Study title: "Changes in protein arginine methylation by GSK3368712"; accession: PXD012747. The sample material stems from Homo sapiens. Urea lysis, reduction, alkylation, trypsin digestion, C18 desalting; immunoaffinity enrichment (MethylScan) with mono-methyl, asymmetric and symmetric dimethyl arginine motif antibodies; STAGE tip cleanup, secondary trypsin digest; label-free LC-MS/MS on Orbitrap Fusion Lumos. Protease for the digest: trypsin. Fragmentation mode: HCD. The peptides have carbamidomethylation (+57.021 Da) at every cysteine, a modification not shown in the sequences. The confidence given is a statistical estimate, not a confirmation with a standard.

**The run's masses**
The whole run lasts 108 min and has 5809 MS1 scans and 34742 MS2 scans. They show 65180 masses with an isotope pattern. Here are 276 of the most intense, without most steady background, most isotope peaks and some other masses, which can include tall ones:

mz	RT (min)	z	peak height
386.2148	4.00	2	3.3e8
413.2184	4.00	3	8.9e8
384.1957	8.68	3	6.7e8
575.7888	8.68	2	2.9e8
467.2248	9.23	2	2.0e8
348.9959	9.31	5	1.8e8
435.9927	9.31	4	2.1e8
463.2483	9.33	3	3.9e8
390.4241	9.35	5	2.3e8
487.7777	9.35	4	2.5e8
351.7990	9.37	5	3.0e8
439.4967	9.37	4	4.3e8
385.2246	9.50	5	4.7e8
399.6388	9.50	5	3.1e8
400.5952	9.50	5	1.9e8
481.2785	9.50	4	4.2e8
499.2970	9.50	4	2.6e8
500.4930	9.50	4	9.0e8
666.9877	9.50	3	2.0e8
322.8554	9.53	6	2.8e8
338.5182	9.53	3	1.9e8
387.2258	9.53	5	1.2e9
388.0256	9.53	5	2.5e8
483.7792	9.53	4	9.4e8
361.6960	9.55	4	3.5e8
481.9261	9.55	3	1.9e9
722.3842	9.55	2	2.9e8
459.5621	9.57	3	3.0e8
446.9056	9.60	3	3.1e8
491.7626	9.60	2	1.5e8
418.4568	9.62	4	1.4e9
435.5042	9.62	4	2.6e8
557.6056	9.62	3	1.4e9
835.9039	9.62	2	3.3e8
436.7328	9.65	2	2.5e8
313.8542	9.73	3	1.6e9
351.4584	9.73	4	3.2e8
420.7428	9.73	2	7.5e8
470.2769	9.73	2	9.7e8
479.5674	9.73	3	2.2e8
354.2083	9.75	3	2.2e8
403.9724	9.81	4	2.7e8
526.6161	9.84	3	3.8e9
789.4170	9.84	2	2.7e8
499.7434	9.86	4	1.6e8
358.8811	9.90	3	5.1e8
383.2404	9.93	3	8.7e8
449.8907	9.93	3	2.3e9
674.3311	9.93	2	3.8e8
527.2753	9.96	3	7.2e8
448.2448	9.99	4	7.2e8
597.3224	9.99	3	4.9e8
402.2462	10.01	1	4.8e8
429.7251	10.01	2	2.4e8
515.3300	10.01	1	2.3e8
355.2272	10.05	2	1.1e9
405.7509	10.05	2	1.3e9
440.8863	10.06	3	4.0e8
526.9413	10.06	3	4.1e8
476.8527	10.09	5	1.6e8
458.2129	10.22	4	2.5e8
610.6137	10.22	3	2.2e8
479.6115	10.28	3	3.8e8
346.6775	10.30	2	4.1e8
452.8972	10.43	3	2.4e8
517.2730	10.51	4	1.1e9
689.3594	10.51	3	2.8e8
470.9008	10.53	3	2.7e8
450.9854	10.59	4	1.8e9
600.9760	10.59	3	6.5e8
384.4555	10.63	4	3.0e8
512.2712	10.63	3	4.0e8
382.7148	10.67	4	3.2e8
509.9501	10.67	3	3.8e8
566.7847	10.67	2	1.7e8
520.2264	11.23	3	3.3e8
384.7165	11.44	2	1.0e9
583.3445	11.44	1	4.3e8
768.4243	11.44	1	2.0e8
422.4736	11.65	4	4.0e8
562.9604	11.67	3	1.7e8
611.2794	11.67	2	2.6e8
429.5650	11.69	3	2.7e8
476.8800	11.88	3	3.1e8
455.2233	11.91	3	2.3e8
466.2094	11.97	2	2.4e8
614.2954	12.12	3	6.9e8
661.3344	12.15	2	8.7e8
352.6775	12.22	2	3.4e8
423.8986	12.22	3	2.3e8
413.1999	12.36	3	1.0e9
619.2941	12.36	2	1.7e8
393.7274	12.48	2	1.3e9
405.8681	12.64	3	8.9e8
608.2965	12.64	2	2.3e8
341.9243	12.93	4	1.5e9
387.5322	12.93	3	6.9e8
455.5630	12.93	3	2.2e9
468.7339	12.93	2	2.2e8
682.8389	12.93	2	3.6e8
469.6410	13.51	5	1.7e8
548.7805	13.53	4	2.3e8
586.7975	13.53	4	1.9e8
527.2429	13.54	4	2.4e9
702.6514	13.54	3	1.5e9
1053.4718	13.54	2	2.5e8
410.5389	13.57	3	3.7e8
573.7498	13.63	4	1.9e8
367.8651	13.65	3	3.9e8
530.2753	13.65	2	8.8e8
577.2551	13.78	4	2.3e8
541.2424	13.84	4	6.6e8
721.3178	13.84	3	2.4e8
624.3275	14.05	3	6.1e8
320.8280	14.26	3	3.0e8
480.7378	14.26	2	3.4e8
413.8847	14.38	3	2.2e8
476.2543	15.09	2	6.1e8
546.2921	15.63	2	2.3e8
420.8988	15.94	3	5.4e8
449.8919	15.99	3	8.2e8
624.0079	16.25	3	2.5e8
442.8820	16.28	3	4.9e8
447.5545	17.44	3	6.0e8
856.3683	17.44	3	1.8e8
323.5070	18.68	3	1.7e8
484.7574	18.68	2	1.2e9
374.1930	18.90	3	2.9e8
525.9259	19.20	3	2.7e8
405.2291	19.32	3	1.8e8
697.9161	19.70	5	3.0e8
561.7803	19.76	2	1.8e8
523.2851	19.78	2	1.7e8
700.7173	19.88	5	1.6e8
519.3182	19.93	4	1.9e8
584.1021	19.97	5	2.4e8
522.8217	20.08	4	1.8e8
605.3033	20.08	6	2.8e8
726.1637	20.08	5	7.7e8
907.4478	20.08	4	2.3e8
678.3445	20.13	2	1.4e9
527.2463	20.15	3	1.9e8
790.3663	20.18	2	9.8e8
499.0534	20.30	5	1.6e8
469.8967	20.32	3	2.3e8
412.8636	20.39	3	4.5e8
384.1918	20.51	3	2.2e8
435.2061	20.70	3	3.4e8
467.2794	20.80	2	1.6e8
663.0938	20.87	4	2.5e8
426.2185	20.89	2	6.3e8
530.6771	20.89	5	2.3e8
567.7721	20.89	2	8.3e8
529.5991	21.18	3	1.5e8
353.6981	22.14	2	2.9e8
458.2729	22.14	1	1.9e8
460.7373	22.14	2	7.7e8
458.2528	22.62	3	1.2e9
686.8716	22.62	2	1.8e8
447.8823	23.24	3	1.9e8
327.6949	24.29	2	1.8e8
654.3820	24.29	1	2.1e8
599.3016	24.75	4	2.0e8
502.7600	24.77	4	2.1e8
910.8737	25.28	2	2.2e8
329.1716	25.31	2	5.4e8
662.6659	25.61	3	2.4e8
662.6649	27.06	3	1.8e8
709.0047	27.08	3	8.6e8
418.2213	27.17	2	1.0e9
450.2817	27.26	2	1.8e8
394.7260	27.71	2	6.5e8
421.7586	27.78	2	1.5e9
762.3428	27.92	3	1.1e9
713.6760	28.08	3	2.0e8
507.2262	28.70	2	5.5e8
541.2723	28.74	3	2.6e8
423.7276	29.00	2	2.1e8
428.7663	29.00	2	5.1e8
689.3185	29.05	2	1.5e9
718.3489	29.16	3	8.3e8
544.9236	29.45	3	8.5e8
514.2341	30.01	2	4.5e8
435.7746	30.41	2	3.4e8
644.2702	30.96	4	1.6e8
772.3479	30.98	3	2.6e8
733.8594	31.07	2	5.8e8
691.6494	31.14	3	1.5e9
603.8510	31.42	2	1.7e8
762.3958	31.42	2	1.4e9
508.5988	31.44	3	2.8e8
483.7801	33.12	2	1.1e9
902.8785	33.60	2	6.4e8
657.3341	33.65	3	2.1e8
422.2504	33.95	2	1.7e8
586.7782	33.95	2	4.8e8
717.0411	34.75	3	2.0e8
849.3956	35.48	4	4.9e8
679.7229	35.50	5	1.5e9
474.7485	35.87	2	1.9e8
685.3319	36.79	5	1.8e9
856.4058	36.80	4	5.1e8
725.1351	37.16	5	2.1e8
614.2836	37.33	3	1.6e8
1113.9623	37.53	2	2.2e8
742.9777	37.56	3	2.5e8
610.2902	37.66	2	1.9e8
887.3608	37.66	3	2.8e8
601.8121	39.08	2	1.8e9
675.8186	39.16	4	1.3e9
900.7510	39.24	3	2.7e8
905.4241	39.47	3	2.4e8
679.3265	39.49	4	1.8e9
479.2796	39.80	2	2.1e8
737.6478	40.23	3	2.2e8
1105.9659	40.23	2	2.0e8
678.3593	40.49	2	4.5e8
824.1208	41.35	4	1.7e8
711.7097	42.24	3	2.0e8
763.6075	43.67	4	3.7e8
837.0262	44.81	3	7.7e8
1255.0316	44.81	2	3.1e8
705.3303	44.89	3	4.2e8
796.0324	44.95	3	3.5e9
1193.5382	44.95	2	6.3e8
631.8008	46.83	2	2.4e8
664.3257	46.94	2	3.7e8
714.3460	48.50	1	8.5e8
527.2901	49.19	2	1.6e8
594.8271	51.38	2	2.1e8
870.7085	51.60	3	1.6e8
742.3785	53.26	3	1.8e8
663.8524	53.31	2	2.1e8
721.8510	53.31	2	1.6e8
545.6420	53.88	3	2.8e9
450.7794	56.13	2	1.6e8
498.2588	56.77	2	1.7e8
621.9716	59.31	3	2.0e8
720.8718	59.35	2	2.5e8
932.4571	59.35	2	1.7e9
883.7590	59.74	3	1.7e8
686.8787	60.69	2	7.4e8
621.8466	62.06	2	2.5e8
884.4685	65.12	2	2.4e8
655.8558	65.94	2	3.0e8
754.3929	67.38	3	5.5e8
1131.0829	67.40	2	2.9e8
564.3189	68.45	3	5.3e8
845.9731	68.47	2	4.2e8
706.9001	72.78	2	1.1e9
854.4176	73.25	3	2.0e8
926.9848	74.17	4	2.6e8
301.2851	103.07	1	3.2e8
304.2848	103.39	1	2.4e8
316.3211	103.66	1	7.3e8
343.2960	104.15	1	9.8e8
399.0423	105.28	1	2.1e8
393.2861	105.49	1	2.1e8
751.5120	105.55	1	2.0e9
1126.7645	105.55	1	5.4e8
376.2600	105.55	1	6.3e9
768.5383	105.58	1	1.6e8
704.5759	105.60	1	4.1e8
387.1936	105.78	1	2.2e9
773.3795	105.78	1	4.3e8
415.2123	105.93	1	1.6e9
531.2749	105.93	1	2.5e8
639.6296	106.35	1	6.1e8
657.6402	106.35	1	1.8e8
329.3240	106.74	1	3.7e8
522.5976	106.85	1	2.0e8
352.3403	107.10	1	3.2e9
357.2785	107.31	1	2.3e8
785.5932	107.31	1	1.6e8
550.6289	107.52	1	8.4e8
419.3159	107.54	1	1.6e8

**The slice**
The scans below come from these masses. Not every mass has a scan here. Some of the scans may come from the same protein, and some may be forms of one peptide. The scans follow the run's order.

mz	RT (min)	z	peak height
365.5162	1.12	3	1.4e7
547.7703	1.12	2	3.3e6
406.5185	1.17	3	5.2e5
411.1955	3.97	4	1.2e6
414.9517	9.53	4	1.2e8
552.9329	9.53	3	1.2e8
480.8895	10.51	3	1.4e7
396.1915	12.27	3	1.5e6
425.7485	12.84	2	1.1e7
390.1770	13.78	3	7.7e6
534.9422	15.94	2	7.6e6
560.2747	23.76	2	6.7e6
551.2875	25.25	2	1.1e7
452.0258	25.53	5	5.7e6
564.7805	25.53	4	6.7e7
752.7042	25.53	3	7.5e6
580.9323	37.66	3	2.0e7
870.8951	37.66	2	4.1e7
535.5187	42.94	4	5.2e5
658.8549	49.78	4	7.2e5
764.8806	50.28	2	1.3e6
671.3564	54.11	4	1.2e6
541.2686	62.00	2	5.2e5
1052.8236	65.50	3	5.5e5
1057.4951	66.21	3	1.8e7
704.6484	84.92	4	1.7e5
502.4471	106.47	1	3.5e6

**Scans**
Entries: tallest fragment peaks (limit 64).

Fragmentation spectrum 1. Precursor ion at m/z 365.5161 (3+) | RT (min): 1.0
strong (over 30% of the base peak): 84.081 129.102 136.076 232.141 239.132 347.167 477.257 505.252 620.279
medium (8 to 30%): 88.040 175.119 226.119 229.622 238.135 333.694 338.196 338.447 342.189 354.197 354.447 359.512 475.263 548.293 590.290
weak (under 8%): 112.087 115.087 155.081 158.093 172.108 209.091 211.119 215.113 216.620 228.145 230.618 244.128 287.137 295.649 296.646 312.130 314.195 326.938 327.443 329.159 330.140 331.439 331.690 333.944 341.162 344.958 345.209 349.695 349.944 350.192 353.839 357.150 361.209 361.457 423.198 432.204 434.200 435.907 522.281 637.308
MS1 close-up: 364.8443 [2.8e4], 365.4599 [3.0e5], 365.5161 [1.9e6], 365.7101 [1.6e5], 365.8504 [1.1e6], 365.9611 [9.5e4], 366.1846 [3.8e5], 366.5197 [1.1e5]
Hits:
- GR(me)GGYDKDGR [99%]
Source protein: TATA-binding protein-associated factor 2N (TAF15, Q92804)
Peak identities: imm(K-NH3) (84.08) | imm(D) (88.04) | imm(R-NH3) (112.09) | imm(Y) (136.08) | y1-NH3 (158.09) | y1 (175.12) | b2-NH3 (211.12) | y2-NH3 (215.11) | b2 (228.15) | y4-NH3++ (229.62) | y2 (232.14) | y4++ (238.14) | int. DK (244.13) | y5-NH3++ (287.14) | y5++ (295.65) | a4 (314.20) | y3-H2O (329.16) | y3-NH3 (330.14) | b4 (342.19) | y3 (347.17) | p-H2O+++ (359.51) | b8-H2O++ (423.20) | b8++ (432.20) | y8++ (434.20) | y4 (475.26) | a5 (477.26) | b5 (505.25) | y5 (590.29) | b6 (620.28)

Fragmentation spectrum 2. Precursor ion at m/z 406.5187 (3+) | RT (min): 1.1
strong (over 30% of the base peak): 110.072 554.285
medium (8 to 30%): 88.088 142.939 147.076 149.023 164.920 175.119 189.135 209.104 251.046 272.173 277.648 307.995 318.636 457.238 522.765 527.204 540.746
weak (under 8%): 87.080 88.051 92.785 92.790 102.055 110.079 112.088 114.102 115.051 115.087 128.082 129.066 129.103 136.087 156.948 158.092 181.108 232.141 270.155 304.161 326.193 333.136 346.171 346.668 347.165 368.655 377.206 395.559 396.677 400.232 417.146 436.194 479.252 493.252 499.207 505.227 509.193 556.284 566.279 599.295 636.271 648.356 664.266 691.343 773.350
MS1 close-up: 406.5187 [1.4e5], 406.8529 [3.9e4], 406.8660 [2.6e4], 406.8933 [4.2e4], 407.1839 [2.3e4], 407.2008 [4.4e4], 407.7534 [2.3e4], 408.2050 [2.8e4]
Hits:
- HAASCHPMHR(me) [99%]
Source protein: DNA topoisomerase 3-beta-1 (TOP3B, O95985)
Peak identities: imm(H) (110.07) | a2 (181.11) | y1 (189.14) | b2 (209.10) | y4++ (277.65) | y2 (326.19) | y5++ (346.17) | y3 (457.24) | a5 (499.21) | y8++ (505.23) | b5-H2O (509.19) | b5 (527.20) | y9++ (540.75) | y4 (554.29) | a6 (636.27) | b6 (664.27) | y5 (691.34)

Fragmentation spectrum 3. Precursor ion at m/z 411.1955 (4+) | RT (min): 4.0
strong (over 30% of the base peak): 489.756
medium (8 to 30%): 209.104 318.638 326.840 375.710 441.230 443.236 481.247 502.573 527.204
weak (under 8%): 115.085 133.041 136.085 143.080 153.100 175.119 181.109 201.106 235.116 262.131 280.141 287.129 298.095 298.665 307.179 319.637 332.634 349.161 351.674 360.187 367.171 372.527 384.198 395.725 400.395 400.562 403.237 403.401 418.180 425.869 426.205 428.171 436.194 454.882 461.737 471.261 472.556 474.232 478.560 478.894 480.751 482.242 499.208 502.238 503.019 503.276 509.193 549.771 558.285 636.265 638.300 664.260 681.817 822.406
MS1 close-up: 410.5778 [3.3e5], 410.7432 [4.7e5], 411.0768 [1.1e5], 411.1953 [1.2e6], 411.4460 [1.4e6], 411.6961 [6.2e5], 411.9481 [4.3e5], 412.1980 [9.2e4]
Against scan 2, the neutral mass is about 424.22 Da heavier. Recurring here: that scan's b2, b5 and b6. Shifted by that mass, divided by the ion's charge: that scan's y4++ to 489.76 (y9++ here), y5++ to 558.29 (y10++ here).
Hits:
- HAASCHPMHR(me)GGPGR [99%]
Source protein: DNA topoisomerase 3-beta-1 (TOP3B, O95985)
Peak identities: y1 (175.12) | a2 (181.11) | b2 (209.10) | b3-H2O (262.13) | b3 (280.14) | int. CH (298.10) | y6-NH3++ (298.67) | y6++ (307.18) | y9+++ (326.84) | b6++ (332.63) | b4-H2O (349.16) | b4 (367.17) | y10+++ (372.53) | y7++ (375.71) | y11+++ (425.87) | y5-NH3 (426.21) | y8++ (441.23) | y5 (443.24) | y12+++ (454.88) | y13+++ (478.56) | y13+++ isotope (478.89) | y9-NH3++ (481.25) | y9++ (489.76) | a5 (499.21) | y14+++ (502.24) | y14+++ isotope (502.57) | b5-H2O (509.19) | b5 (527.20) | y10-NH3++ (549.77) | y10++ (558.29) | a6 (636.27) | y11++ (638.30) | b6 (664.26) | y12++ (681.82)

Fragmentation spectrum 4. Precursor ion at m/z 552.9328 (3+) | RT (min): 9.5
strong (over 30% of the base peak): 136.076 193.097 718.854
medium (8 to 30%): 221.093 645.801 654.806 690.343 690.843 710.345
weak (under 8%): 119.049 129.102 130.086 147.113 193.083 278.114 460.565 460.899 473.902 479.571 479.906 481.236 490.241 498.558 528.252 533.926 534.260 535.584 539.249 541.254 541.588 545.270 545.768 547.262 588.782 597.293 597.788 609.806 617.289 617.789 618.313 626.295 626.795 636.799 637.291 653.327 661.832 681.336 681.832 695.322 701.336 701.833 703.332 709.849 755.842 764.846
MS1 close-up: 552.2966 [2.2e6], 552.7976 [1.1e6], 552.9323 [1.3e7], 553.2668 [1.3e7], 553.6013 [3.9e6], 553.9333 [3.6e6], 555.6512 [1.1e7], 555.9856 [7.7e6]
Hits:
- GYGGSQGGGRGR(me2)GGYDK [20%]
- GYGGSQGGGR(me2)GRGGYDK [20%]
Source protein: TATA-binding protein-associated factor 2N (TAF15, Q92804), if the peptide is right
Peak identities (best match): y1-H2O (129.10) | y1-NH3 (130.09) | imm(Y) (136.08) | y1 (147.11) | a2 (193.10) | b2 (221.09) | b3 (278.11) | y14+++ (460.57) | y14+++ isotope (460.90) | y15+++ (479.57) | y15+++ isotope (479.91) | y16+++ (533.93) | y16+++ isotope (534.26) | y5 (539.25) | y11-NH3++ (545.77) | p-NH3+++ (547.26) | y12-NH3++ (609.81) | y12++ (618.31) | y13++ (661.83) | y14-H2O++ (681.34) | y14-NH3++ (681.83) | y14++ (690.34) | y14++ isotope (690.84) | y15-H2O++ (709.85) | y15-NH3++ (710.35) | y15++ (718.85) | b16++ (755.84)

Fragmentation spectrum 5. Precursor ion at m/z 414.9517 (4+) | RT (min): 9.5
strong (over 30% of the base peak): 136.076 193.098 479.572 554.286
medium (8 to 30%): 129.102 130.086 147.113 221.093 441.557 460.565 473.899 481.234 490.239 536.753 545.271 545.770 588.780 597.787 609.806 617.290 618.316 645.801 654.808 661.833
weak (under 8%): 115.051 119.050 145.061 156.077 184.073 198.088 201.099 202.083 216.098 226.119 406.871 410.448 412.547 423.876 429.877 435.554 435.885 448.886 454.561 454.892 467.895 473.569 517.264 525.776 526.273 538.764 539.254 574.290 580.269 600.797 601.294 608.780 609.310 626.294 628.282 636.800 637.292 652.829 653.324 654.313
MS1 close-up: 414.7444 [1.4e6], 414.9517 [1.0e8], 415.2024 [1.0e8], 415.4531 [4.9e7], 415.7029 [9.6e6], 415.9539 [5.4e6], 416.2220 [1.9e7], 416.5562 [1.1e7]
Hits:
- GYGGSQGGGRGR(me2)GGYDK [45%]
- GYGGSQGGGR(me2)GRGGYDK [40%]
Source protein: TATA-binding protein-associated factor 2N (TAF15, Q92804)
Peak identities (best match): int. GG (115.05) | y1-H2O (129.10) | y1-NH3 (130.09) | imm(Y) (136.08) | int. GS (145.06) | y1 (147.11) | int. GGS-H2O (184.07) | a2 (193.10) | int. SQ-H2O (198.09) | int. GGS (202.08) | int. SQ (216.10) | b2 (221.09) | p-H2O++++ (410.45) | y12+++ (412.55) | y13+++ (441.56) | y14+++ (460.57) | y15+++ (479.57) | y10-NH3++ (517.26) | y10++ (525.78) | y10++ isotope (526.27) | y11-NH3++ (545.77) | y11++ (554.29) | y12-H2O++ (609.31) | y12-NH3++ (609.81) | y12++ (618.32) | y13-H2O++ (652.83) | y13-NH3++ (653.32) | y13++ (661.83)

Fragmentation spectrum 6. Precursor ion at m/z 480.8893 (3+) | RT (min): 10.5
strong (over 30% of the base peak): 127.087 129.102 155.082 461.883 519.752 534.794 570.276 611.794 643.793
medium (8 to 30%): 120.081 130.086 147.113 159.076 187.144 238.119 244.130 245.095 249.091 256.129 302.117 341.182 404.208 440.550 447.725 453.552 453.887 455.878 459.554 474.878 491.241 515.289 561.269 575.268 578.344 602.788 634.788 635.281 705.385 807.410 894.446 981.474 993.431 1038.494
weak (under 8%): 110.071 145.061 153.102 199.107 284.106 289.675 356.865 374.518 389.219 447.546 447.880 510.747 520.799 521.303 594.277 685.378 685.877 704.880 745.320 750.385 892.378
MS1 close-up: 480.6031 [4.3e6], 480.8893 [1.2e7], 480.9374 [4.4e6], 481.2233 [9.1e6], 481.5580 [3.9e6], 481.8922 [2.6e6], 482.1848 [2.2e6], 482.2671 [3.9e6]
Hits:
- GPM(ox)TGSSGGDR(me)GGFK [99%]
Source protein: TATA-binding protein-associated factor 2N (TAF15, Q92804)
Peak identities: imm(F) (120.08) | a2 (127.09) | y1-H2O (129.10) | y1-NH3 (130.09) | int. GS (145.06) | y1 (147.11) | b2 (155.08) | int. TG (159.08) | b3-CH4SO (238.12) | int. PM(ox) (245.10) | int. M(ox)T (249.09) | b3-H2O (284.11) | y5++ (289.68) | b3 (302.12) | y8++ (404.21) | y9++ (447.73) | p-CH4SO+++ (459.55) | y14+++ (461.88) | y10++ (491.24) | y11-H2O++ (510.75) | y11++ (519.75) | y12-H2O++ (561.27) | y12++ (570.28) | y5 (578.34) | y13-CH4SO++ (611.79) | y13-H2O++ (634.79) | y13-NH3++ (635.28) | y13++ (643.79) | y7 (750.39) | y8 (807.41) | y9 (894.45) | y10 (981.47) | y11 (1038.49)

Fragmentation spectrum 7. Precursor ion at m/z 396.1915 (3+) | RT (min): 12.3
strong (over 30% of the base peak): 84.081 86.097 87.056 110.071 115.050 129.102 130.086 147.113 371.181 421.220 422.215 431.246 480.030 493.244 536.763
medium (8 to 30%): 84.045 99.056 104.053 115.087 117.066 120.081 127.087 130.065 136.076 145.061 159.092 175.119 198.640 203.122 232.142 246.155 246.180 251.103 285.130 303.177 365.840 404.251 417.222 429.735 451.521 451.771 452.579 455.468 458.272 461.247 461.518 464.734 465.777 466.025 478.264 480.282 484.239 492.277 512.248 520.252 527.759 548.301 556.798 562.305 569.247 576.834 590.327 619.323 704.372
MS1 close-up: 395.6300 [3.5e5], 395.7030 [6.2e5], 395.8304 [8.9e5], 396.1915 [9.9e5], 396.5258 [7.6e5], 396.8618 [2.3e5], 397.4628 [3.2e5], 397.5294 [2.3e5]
Hits:
- GGSGSHNWGTVK [99%]
Source protein: SERPINE1 mRNA-binding protein 1 (SERBP1, Q8NC51)
Peak identities: imm(K-NH3) (84.08) | a2 (87.06) | imm(H) (110.07) | b2 (115.05) | y1-H2O (129.10) | y1-NH3 (130.09) | y1 (147.11) | imm(W) (159.09) | y2 (246.18) | y4 (404.25) | y7++ (421.22) | y8++ (464.73) | y9-H2O++ (484.24) | y9++ (493.24) | y10-H2O++ (527.76) | y10++ (536.76) | y5 (590.33) | y6 (704.37)

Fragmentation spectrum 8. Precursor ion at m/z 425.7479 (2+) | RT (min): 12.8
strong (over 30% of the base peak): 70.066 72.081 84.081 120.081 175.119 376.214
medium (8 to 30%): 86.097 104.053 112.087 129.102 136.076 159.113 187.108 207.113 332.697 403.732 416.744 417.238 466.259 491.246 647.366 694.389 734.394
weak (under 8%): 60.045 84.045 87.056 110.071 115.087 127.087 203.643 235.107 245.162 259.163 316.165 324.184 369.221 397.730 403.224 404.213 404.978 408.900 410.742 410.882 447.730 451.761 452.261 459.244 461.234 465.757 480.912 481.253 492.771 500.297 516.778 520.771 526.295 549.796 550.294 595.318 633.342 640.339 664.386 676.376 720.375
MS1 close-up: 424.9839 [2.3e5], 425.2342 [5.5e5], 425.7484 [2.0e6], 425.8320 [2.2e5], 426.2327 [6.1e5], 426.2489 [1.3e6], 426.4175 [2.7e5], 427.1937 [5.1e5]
Hits:
- VSFATR(me)R [95%]
Source protein: TATA-binding protein-associated factor 2N (TAF15, Q92804) (or a close relative)
Peak identities: imm(S) (60.05) | imm(V) (72.08) | imm(R-NH3) (112.09) | imm(F) (120.08) | a2 (159.11) | y1 (175.12) | b2 (187.11) | int. SF-CO (207.11) | int. SF (235.11) | y4++ (259.16) | b3-H2O (316.17) | y5-NH3++ (324.18) | y5++ (332.70) | y6++ (376.21) | p-H2O++ (416.74) | p-NH3++ (417.24) | y4-NH3 (500.30) | y5-NH3 (647.37) | y5 (664.39) | b6 (676.38) | y6-NH3 (734.39)

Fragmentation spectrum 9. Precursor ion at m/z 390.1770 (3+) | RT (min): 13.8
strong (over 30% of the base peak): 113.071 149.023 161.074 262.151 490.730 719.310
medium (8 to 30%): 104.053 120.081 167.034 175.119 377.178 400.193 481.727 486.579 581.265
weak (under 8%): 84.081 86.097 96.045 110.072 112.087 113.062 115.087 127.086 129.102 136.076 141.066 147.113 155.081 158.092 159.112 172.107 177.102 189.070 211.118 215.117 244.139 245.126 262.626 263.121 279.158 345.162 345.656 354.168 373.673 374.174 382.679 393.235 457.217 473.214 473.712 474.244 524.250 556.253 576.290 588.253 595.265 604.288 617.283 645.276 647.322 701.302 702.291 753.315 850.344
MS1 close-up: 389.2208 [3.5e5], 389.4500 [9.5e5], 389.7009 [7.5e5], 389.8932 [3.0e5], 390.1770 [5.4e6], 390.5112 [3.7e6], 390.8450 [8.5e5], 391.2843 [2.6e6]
Hits:
- GMGR(me)GDGFDSR [99%]
Source protein: SERPINE1 mRNA-binding protein 1 (SERBP1, Q8NC51)
Peak identities: imm(M) (104.05) | imm(R-NH3) (112.09) | imm(F) (120.08) | y1-NH3 (158.09) | a2 (161.07) | y1 (175.12) | b2 (189.07) | y2-H2O (244.14) | y2-NH3 (245.13) | y2 (262.15) | y4++ (262.63) | y3 (377.18) | int. GR(me)GD (400.19) | y9-H2O++ (481.73) | y9++ (490.73) | y4 (524.25) | y10++ (556.25) | y5 (581.27) | b6 (588.25) | a7 (617.28) | b7 (645.28) | y7 (753.32)

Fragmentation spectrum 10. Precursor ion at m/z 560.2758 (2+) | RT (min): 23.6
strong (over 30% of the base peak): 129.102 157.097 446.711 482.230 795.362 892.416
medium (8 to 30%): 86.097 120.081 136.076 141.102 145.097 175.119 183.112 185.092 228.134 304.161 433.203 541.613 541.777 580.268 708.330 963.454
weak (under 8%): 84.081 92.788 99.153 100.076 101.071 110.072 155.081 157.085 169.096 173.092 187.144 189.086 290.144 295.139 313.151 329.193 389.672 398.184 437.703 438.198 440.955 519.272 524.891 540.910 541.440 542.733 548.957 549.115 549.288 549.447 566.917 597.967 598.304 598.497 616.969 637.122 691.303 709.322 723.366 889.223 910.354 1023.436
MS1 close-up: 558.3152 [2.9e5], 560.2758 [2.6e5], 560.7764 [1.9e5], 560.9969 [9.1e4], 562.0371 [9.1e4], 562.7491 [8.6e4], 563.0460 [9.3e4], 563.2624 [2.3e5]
Hits:
- GVAPSQFEER [99%]
Source protein: Death-inducer obliterator 1 (DIDO1, Q9BTC0)
Peak identities: imm(Q) (101.07) | imm(F) (120.08) | a2 (129.10) | int. AP-CO (141.10) | b2 (157.10) | int. AP (169.10) | y1 (175.12) | int. PS (185.09) | b3 (228.13) | int. PSQ-H2O (295.14) | y2 (304.16) | int. PSQ (313.15) | y6-NH3++ (389.67) | y6++ (398.18) | y3 (433.20) | y7-H2O++ (437.70) | y7-NH3++ (438.20) | y7++ (446.71) | y8++ (482.23) | y4 (580.27) | y5-NH3 (691.30) | y5 (708.33) | y6 (795.36) | y7 (892.42) | y8 (963.45)

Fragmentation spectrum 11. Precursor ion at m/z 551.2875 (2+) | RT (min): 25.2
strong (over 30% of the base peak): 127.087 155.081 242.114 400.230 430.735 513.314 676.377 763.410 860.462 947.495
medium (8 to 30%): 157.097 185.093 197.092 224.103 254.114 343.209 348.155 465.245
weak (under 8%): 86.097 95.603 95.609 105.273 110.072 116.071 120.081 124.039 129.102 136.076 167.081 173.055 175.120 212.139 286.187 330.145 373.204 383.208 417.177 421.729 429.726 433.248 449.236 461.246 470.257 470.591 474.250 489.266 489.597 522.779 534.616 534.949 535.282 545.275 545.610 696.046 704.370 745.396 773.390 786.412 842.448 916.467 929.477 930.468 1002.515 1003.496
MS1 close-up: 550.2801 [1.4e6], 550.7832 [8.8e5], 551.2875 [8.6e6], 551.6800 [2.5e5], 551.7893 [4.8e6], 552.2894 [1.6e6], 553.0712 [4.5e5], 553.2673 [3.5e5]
Hits:
- GPSPSYLGGPR(me) [99%]
Source protein: Death-inducer obliterator 1 (DIDO1, Q9BTC0)
Peak identities: imm(L/I) (86.10) | a2 (127.09) | imm(Y) (136.08) | b2 (155.08) | int. PS-CO (157.10) | int. PS-H2O (167.08) | int. PS (185.09) | b3-H2O (224.10) | b3 (242.11) | y2 (286.19) | int. PSY-H2O (330.15) | y3 (343.21) | int. PSY (348.16) | y7-H2O++ (373.20) | y4 (400.23) | y8-H2O++ (421.73) | y8++ (430.74) | y9-H2O++ (465.25) | y9++ (474.25) | y5 (513.31) | y10++ (522.78) | y6 (676.38) | y7-H2O (745.40) | y7 (763.41) | y8-H2O (842.45) | y8 (860.46) | y9-H2O (929.48) | y9-NH3 (930.47) | y9 (947.50)

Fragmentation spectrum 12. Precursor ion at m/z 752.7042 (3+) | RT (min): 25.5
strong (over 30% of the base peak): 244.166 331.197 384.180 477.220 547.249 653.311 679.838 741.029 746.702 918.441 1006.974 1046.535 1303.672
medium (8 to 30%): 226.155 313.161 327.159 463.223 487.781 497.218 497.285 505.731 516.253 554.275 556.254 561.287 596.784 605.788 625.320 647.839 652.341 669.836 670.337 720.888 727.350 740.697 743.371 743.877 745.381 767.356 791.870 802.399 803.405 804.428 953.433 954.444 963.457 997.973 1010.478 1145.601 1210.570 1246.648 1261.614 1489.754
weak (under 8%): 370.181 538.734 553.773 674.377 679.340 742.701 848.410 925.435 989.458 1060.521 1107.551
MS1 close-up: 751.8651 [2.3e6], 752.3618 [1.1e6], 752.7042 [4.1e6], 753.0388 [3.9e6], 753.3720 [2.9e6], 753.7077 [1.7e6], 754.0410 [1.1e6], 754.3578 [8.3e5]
Hits:
- R(me)GGSGSHNWGTVKDELTESPK [99%]
Source protein: SERPINE1 mRNA-binding protein 1 (SERBP1, Q8NC51)
Peak identities: y2-H2O (226.16) | y2 (244.17) | b7++ (327.16) | y3 (331.20) | b8++ (384.18) | b9++ (477.22) | b10-NH3++ (497.22) | b10++ (505.73) | b6 (516.25) | b11-H2O++ (547.25) | b11++ (556.25) | y5 (561.29) | b12-H2O++ (596.78) | b12++ (605.79) | a7 (625.32) | y12++ (652.34) | b7 (653.31) | b13++ (669.84) | b13++ isotope (670.34) | y6 (674.38) | b14++ (727.35) | y13++ (745.38) | p-H2O+++ (746.70) | b8 (767.36) | b15++ (791.87) | y14++ (802.40) | b16++ (848.41) | y8 (918.44) | a9 (925.44) | b9 (953.43) | b18-H2O++ (954.44) | b18++ (963.46) | b19-H2O++ (997.97) | b19++ (1006.97) | y9 (1046.54) | y10 (1145.60) | b12 (1210.57) | y11 (1246.65) | y12 (1303.67) | y13 (1489.75)

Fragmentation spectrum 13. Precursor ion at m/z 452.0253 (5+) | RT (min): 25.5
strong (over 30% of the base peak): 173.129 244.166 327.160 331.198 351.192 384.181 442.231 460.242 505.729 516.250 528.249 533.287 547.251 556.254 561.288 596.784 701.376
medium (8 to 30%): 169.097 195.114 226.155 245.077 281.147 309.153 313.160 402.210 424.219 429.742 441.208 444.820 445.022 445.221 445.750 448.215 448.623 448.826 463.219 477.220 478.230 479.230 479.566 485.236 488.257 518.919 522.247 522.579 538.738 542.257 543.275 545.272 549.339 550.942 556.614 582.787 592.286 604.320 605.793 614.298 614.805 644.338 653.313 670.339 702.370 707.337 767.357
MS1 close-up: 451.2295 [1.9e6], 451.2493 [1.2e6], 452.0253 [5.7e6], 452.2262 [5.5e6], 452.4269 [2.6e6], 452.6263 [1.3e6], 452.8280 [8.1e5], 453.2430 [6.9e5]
Same neutral mass as scan 12, in a different charge state and at about the same time. Shared peaks include scan 12's b8++, b9++, b10++, b11++, b12++, y2, y3 and y5.
Hits:
- R(me)GGSGSHNWGTVKDELTESPK [99%]
Source protein: SERPINE1 mRNA-binding protein 1 (SERBP1, Q8NC51)
Peak identities: y2-H2O (226.16) | y2 (244.17) | int. DE (245.08) | y5++ (281.15) | b7++ (327.16) | y3 (331.20) | b8++ (384.18) | y7++ (402.21) | y4-H2O (442.23) | p-NH3^5 (448.62) | p-NH3^5 isotope (448.83) | y4 (460.24) | b9++ (477.22) | b14+++ (485.24) | a6 (488.26) | b10++ (505.73) | b6 (516.25) | b15+++ (528.25) | y5-H2O (543.28) | b11-H2O++ (547.25) | b11++ (556.25) | y5 (561.29) | b12-H2O++ (596.78) | b12++ (605.79) | b7 (653.31) | b8 (767.36)

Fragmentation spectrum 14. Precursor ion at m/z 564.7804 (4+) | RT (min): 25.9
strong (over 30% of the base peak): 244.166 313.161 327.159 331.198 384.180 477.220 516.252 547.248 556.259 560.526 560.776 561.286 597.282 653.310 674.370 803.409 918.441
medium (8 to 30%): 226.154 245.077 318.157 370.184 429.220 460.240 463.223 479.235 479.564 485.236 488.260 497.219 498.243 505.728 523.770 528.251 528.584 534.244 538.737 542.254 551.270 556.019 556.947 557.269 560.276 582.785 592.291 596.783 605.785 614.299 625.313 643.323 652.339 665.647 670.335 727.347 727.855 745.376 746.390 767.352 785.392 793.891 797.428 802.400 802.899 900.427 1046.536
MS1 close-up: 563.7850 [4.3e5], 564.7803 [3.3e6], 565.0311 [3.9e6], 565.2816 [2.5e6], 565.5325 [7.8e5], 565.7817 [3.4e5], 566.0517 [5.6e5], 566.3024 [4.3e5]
The same neutral mass as scan 12, in a different charge state and at about the same time. Recurring here: scan 12's y3, y5, y6, y8, y9, y12++, y13++ and y14++.
Hits:
- R(me)GGSGSHNWGTVKDELTESPK [99%]
Source protein: SERPINE1 mRNA-binding protein 1 (SERBP1, Q8NC51)
Peak identities: y2-H2O (226.15) | y2 (244.17) | int. DE (245.08) | b7-H2O++ (318.16) | b7++ (327.16) | y3 (331.20) | b8++ (384.18) | b5 (429.22) | y4 (460.24) | b9++ (477.22) | b14+++ (485.24) | a6 (488.26) | b10-NH3++ (497.22) | b6-H2O (498.24) | b10++ (505.73) | b6 (516.25) | y9++ (523.77) | b15+++ (528.25) | b15+++ isotope (528.58) | b11-H2O++ (547.25) | b11++ (556.26) | p-H2O++++ (560.28) | p-NH3++++ (560.53) | p-NH3++++ isotope (560.78) | y5 (561.29) | b12-H2O++ (596.78) | b12-NH3++ (597.28) | b12++ (605.79) | a7 (625.31) | y12++ (652.34) | b7 (653.31) | y6 (674.37) | b14++ (727.35) | b14++ isotope (727.86) | y13++ (745.38) | b8 (767.35) | y14-NH3++ (793.89) | y14++ (802.40) | y14++ isotope (802.90) | y7 (803.41) | y8-H2O (900.43) | y8 (918.44) | y9 (1046.54)

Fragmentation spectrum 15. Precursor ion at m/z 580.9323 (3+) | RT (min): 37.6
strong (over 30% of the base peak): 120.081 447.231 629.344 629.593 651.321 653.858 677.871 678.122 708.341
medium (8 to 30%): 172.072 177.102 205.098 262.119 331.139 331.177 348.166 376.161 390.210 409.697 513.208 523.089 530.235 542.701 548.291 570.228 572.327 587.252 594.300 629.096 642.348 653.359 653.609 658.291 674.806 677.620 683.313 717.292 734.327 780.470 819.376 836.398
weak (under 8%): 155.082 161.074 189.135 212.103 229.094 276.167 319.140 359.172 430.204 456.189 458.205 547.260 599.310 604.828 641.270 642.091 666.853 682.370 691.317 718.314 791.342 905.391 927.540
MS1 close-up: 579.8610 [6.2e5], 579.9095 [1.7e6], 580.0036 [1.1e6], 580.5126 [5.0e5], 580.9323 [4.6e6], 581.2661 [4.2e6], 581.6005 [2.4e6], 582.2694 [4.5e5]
Hits:
- FGGNPGGFGNQGGFGNSR(me) [99%]
Source protein: TAR DNA-binding protein 43 (TARDBP, Q13148)
Peak identities: imm(F) (120.08) | int. PG (155.08) | int. GN (172.07) | a2 (177.10) | y1 (189.14) | b2 (205.10) | int. NP (212.10) | int. GGN (229.09) | b3 (262.12) | y2 (276.17) | int. FGN (319.14) | a4 (348.17) | int. PGGF (359.17) | b4 (376.16) | y3 (390.21) | y8-H2O++ (409.70) | y4-NH3 (430.20) | y4 (447.23) | b5-NH3 (456.19) | b6-NH3 (513.21) | b6 (530.24) | b7-NH3 (570.23) | b7 (587.25) | y5 (594.30) | y6 (651.32) | y14-NH3++ (674.81) | y14++ (683.31) | y7-NH3 (691.32) | y7 (708.34) | b8-NH3 (717.29) | b8 (734.33) | b9 (791.34) | y8-NH3 (819.38) | y8 (836.40) | b10 (905.39)

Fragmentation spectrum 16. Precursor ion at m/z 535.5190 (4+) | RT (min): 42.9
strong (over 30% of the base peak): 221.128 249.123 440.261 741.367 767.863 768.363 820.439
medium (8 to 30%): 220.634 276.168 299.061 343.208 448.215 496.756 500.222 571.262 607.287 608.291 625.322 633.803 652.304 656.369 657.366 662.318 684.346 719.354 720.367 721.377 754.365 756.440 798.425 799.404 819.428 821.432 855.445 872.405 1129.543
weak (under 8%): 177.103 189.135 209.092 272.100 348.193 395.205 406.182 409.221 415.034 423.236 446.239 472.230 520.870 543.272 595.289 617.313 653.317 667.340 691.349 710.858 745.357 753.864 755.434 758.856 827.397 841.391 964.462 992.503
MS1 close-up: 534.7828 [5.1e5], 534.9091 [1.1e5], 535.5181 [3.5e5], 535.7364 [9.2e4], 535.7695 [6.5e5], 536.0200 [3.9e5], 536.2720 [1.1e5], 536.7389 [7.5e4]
Hits:
- EPGPHALGMSGLHGPNFPGPR(me) [90%]
Source protein: Death-inducer obliterator 1 (DIDO1, Q9BTC0)
Peak identities: y1 (189.14) | b2-H2O (209.09) | y4++ (220.63) | y3 (343.21) | int. SGLH (395.21) | int. HGPN (406.18) | y4-NH3 (423.24) | y4 (440.26) | y9++ (496.76) | b5-H2O (500.22) | b6-H2O (571.26) | y12++ (625.32) | b13-H2O++ (633.80) | b14-H2O++ (662.32) | b7-H2O (684.35) | y14++ (719.35) | b8-H2O (741.37) | b16-H2O++ (767.86) | b16-H2O++ isotope (768.36) | y7 (798.43) | b17-H2O++ (841.39) | y8 (855.45) | b9-H2O (872.41) | y9 (992.50) | b12-H2O (1129.54)

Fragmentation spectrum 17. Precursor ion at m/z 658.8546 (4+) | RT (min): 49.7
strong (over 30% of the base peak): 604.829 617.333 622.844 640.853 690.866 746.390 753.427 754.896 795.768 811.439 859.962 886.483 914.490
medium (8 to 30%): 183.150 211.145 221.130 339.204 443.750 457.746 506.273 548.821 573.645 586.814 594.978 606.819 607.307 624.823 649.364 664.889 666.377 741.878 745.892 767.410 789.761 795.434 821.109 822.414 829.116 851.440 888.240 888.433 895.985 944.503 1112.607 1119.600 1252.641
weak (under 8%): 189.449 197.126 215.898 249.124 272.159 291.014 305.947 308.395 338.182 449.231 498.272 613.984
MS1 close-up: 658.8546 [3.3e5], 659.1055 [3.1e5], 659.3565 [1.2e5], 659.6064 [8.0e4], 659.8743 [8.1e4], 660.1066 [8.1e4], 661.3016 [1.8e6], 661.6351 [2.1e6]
Hits:
- FTNQR(me2)APAPLQFGGLR(me2)GSAPFSEK [85%]
Source protein: Death-inducer obliterator 1 (DIDO1, Q9BTC0)
Peak identities: int. PL-CO (183.15) | int. PL (211.15) | a2 (221.13) | b2 (249.12) | b5++ (338.18) | int. PLQ (339.20) | b8-NH3++ (449.23) | b8++ (457.75) | b9++ (506.27) | y16+++ (573.65) | y5 (607.31) | y12++ (617.33) | y13++ (690.87) | y14-H2O++ (745.89) | b6 (746.39) | y14++ (754.90) | y22+++ (795.43) | y15++ (811.44) | y23+++ (829.12) | y16++ (859.96) | y17-H2O++ (886.48) | b8 (914.49)

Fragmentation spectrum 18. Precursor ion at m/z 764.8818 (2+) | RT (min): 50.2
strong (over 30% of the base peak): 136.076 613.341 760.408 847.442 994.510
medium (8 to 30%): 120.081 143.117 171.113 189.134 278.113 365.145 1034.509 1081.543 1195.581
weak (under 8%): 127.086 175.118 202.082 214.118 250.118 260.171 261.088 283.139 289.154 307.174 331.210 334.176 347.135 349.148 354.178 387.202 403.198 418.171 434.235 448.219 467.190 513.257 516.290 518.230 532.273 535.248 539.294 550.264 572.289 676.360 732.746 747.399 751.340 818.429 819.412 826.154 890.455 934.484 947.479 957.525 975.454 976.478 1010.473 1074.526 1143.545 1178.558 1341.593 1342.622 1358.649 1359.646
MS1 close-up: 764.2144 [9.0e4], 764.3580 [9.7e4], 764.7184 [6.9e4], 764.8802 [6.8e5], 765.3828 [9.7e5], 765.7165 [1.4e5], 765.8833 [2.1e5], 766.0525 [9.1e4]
Hits:
- AVYNSFSFPGQAAR(me) [99%]
Source protein: Isoform 4 of CCR4-NOT transcription complex subunit 4 (CNOT4, O95628-4) (or a close relative)
Peak identities: imm(F) (120.08) | imm(Y) (136.08) | a2 (143.12) | b2 (171.11) | y1 (189.13) | int. NS (202.08) | int. YN-CO (250.12) | y2 (260.17) | int. YN (278.11) | int. PGQ (283.14) | y3 (331.21) | b3 (334.18) | int. YNS-H2O (347.14) | int. NSF (349.15) | int. PGQA (354.18) | int. YNS (365.15) | b4 (448.22) | y5 (516.29) | y10-H2O++ (532.27) | b5 (535.25) | y6 (613.34) | b7-H2O (751.34) | y7 (760.41) | y8 (847.44) | y9 (994.51) | y10 (1081.54) | y11-NH3 (1178.56) | y11 (1195.58) | y12 (1358.65) | y12 isotope (1359.65)

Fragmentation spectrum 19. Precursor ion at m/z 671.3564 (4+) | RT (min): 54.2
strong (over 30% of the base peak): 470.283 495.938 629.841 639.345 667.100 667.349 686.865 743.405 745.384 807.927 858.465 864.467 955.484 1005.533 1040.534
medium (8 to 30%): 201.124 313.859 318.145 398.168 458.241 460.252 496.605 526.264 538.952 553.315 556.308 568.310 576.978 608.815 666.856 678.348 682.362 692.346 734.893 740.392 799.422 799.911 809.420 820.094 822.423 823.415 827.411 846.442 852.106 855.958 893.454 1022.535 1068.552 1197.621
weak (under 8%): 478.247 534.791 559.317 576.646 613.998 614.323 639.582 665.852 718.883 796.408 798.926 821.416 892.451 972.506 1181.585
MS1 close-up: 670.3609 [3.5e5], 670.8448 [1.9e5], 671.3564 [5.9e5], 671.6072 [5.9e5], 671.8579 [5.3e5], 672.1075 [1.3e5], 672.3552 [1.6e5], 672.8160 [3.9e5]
Hits:
- KPANDITSQLEINFGDLGR(me)PGRGGR [45%]
- KPANDITSQLEINFGDLGRPGR(me)GGR [45%]
Source protein: SERPINE1 mRNA-binding protein 1 (SERBP1, Q8NC51)
Peak identities (best match): y9+++ (313.86) | int. PAND (398.17) | y13+++ (458.24) | y9++ (470.28) | b9++ (478.25) | y14+++ (495.94) | b5 (526.26) | b10++ (534.79) | y15+++ (538.95) | y11++ (556.31) | y16+++ (576.65) | y16+++ isotope (576.98) | y12++ (629.84) | b6 (639.35) | p-H2O++++ (666.86) | p-NH3++++ (667.10) | p-NH3++++ isotope (667.35) | y13-NH3++ (678.35) | y13++ (686.87) | y14-NH3++ (734.89) | b7 (740.39) | y14++ (743.41) | y15-H2O++ (798.93) | y15-NH3++ (799.42) | y15++ (807.93) | b8-H2O (809.42) | y24+++ (852.11) | y16-NH3++ (855.96) | y16++ (864.47) | b9 (955.48) | y19++ (1022.54) | b11 (1197.62)

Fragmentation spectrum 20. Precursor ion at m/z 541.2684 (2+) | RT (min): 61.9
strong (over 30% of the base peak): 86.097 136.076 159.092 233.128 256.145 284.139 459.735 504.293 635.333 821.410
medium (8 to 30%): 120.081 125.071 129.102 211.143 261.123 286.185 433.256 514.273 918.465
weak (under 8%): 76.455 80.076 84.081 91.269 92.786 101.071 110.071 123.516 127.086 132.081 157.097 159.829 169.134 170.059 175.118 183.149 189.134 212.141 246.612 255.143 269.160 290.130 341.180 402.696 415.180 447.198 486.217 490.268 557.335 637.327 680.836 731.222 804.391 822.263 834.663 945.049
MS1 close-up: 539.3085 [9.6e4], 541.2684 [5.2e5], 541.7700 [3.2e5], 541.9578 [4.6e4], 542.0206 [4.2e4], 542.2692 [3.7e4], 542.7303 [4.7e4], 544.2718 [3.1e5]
Hits:
- YPWMAFPR(me) [99%]
Source protein: Isoform 4 of CCR4-NOT transcription complex subunit 4 (CNOT4, O95628-4) (or a close relative)
Peak identities: imm(F) (120.08) | imm(Y) (136.08) | imm(W) (159.09) | y1 (189.13) | a2 (233.13) | int. PW-CO (256.15) | b2 (261.12) | y2-NH3 (269.16) | int. PW (284.14) | y2 (286.19) | y6-NH3++ (402.70) | int. PWM (415.18) | y3 (433.26) | b3 (447.20) | y7++ (459.74) | int. PWMA (486.22) | y4 (504.29) | y5 (635.33) | y6-NH3 (804.39) | y6 (821.41) | y7 (918.47)

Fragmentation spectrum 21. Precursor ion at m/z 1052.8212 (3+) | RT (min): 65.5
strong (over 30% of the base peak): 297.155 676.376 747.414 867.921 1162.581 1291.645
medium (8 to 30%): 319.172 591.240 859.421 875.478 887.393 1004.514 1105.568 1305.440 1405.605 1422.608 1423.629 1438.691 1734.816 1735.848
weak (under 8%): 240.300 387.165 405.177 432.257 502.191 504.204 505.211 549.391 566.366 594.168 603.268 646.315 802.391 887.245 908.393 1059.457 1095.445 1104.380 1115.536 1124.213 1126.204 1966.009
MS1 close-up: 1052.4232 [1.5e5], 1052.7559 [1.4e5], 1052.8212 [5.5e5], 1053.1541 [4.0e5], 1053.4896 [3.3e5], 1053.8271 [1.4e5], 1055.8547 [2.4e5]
Hits:
- EFQDAPYNEVTGAPAQFEGTEQAPFLGSR [90%]
Source protein: Death-inducer obliterator 1 (DIDO1, Q9BTC0)
Peak identities: int. PAQ (297.16) | y3 (319.17) | b3-H2O (387.17) | b3 (405.18) | y4 (432.26) | b4-H2O (502.19) | int. PYNE (504.20) | b5 (591.24) | y12++ (646.32) | y6 (676.38) | y7 (747.41) | y16-NH3++ (859.42) | y16++ (867.92) | y8 (875.48) | y9 (1004.51) | y10 (1105.57) | y11 (1162.58) | b13 (1422.61) | y13 (1438.69)

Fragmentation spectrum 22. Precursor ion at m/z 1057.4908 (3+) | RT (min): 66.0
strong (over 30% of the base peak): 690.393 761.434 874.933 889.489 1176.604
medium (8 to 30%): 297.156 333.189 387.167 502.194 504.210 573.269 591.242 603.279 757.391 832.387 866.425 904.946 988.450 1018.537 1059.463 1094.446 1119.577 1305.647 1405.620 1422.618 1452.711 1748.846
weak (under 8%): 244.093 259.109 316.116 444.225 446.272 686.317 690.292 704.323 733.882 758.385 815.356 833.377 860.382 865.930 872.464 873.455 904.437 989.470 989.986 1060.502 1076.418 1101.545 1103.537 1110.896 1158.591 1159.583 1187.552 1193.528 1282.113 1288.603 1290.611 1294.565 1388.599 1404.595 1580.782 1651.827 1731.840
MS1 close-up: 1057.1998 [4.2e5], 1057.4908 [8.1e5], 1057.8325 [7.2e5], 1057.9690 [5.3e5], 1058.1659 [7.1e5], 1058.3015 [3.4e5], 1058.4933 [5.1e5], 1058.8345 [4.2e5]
Compared with scan 21, the neutral mass is about 14.01 Da heavier. Recurring here: that scan's b5 and b13. Moved by the same mass: that scan's y3 to 333.19, y4 to 446.27, y6 to 690.39, y7 to 761.43, y8 to 889.49.
Hits:
- EFQDAPYNEVTGAPAQFEGTEQAPFLGSR(me) [99%]
Source protein: Death-inducer obliterator 1 (DIDO1, Q9BTC0)
Peak identities: int. QD (244.09) | b2-H2O (259.11) | int. PAQ (297.16) | y3 (333.19) | b3-H2O (387.17) | int. PAQF (444.23) | y4 (446.27) | b4-H2O (502.19) | int. PYNE (504.21) | int. PAQFE (573.27) | b5 (591.24) | int. PYNEV (603.28) | y6 (690.39) | int. PYNEVT (704.32) | y7 (761.43) | y16-H2O++ (865.93) | y16-NH3++ (866.43) | y8-NH3 (872.46) | y16++ (874.93) | y8 (889.49) | y9 (1018.54) | b9-H2O (1076.42) | b9 (1094.45) | y21++ (1103.54) | y10 (1119.58) | y11-H2O (1158.59) | y11-NH3 (1159.58) | y11 (1176.60) | b10 (1193.53) | y24-NH3++ (1282.11) | y12-NH3 (1288.60) | y24++ (1290.61) | b11 (1294.57) | y12 (1305.65) | b13-H2O (1404.60) | b13 (1422.62) | y13 (1452.71) | y14 (1580.78) | y15 (1651.83) | y16-NH3 (1731.84) | y16 (1748.85)

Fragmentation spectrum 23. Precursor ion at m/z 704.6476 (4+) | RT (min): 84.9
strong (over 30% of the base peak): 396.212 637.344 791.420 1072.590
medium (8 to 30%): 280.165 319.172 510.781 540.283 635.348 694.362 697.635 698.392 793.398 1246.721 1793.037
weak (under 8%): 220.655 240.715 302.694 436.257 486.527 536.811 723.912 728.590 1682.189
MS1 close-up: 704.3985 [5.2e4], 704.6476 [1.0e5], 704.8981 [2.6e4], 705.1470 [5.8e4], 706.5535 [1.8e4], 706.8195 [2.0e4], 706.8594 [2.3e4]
Hits:
- AGAPPAAVPIINM(ox)ILPTVPALPGPGPGPGR isolated at M+1 [55%]
Source protein: DNA-binding protein RFX5 (RFX5, P48382), if the peptide is right
Peak identities: y7++ (319.17) | y9++ (396.21) | int. PPAAV (436.26) | y6 (540.28) | b8 (635.35) | y7 (637.34) | y8 (694.36) | int. PIINM(ox)I (698.39) | y9 (791.42) | y12 (1072.59)

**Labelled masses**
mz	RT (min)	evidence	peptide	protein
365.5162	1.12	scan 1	GR(me)GGYDKDGR	TAF15
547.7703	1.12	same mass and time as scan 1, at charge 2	GR(me)GGYDKDGR	TAF15
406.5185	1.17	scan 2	HAASCHPMHR(me)	TOP3B
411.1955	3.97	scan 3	HAASCHPMHR(me)GGPGR	TOP3B
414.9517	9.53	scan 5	GYGGSQGGGRGR(me2)GGYDK (site uncertain)	TAF15
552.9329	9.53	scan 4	GYGGSQGGGRGR(me2)GGYDK (only a guess)	TAF15, if the peptide is right
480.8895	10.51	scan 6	GPM(ox)TGSSGGDR(me)GGFK	TAF15
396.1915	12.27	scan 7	GGSGSHNWGTVK	SERBP1
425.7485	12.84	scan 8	VSFATR(me)R	TAF15 (or a close relative)
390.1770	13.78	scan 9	GMGR(me)GDGFDSR	SERBP1
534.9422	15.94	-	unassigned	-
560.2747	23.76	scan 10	GVAPSQFEER	DIDO1
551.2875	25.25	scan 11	GPSPSYLGGPR(me)	DIDO1
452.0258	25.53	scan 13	R(me)GGSGSHNWGTVKDELTESPK	SERBP1
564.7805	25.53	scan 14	R(me)GGSGSHNWGTVKDELTESPK	SERBP1
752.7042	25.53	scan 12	R(me)GGSGSHNWGTVKDELTESPK	SERBP1
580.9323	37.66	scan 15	FGGNPGGFGNQGGFGNSR(me)	TARDBP
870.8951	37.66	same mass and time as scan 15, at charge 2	FGGNPGGFGNQGGFGNSR(me)	TARDBP
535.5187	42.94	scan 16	EPGPHALGMSGLHGPNFPGPR(me)	DIDO1
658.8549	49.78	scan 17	FTNQR(me2)APAPLQFGGLR(me2)GSAPFSEK	DIDO1
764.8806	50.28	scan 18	AVYNSFSFPGQAAR(me)	CNOT4 (or a close relative)
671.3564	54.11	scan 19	KPANDITSQLEINFGDLGR(me)PGRGGR (site uncertain)	SERBP1
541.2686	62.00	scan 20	YPWMAFPR(me)	CNOT4 (or a close relative)
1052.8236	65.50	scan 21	EFQDAPYNEVTGAPAQFEGTEQAPFLGSR	DIDO1
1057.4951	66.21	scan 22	EFQDAPYNEVTGAPAQFEGTEQAPFLGSR(me)	DIDO1
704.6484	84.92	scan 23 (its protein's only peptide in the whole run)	AGAPPAAVPIINM(ox)ILPTVPALPGPGPGPGR isolated at M+1 (uncertain)	RFX5, if the peptide is right (rests on one peptide)
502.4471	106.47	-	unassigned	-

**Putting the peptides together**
- Scans 1, 5, 6 and 8: 4 peptides of TATA-binding protein-associated factor 2N (TAF15, Q92804). These scans cover residues 176-210 and 315-321 of its 592 residues. 1 of the peptides could also come from a close relative. Scan 4 may belong here too.
- Scans 2 and 3: 2 peptides of DNA topoisomerase 3-beta-1 (TOP3B, O95985). These scans cover residues 815-829 of its 862 residues.
- Scans 7, 9, 12, 13, 14 and 19: 4 peptides of SERPINE1 mRNA-binding protein 1 (SERBP1, Q8NC51). These scans cover residues 178-188, 216-236 and 346-370 of its 408 residues.
- Scans 10, 11, 16, 17, 21 and 22: 5 peptides of Death-inducer obliterator 1 (DIDO1, Q9BTC0). These scans cover residues 1755-1775, 1825-1845, 1854-1882 and 1978-2001 of its 2240 residues.
- Scans 18 and 20: 2 peptides of Isoform 4 of CCR4-NOT transcription complex subunit 4 (CNOT4, O95628-4). These scans cover residues 484-505 of its 642 residues. Each could also come from a close relative.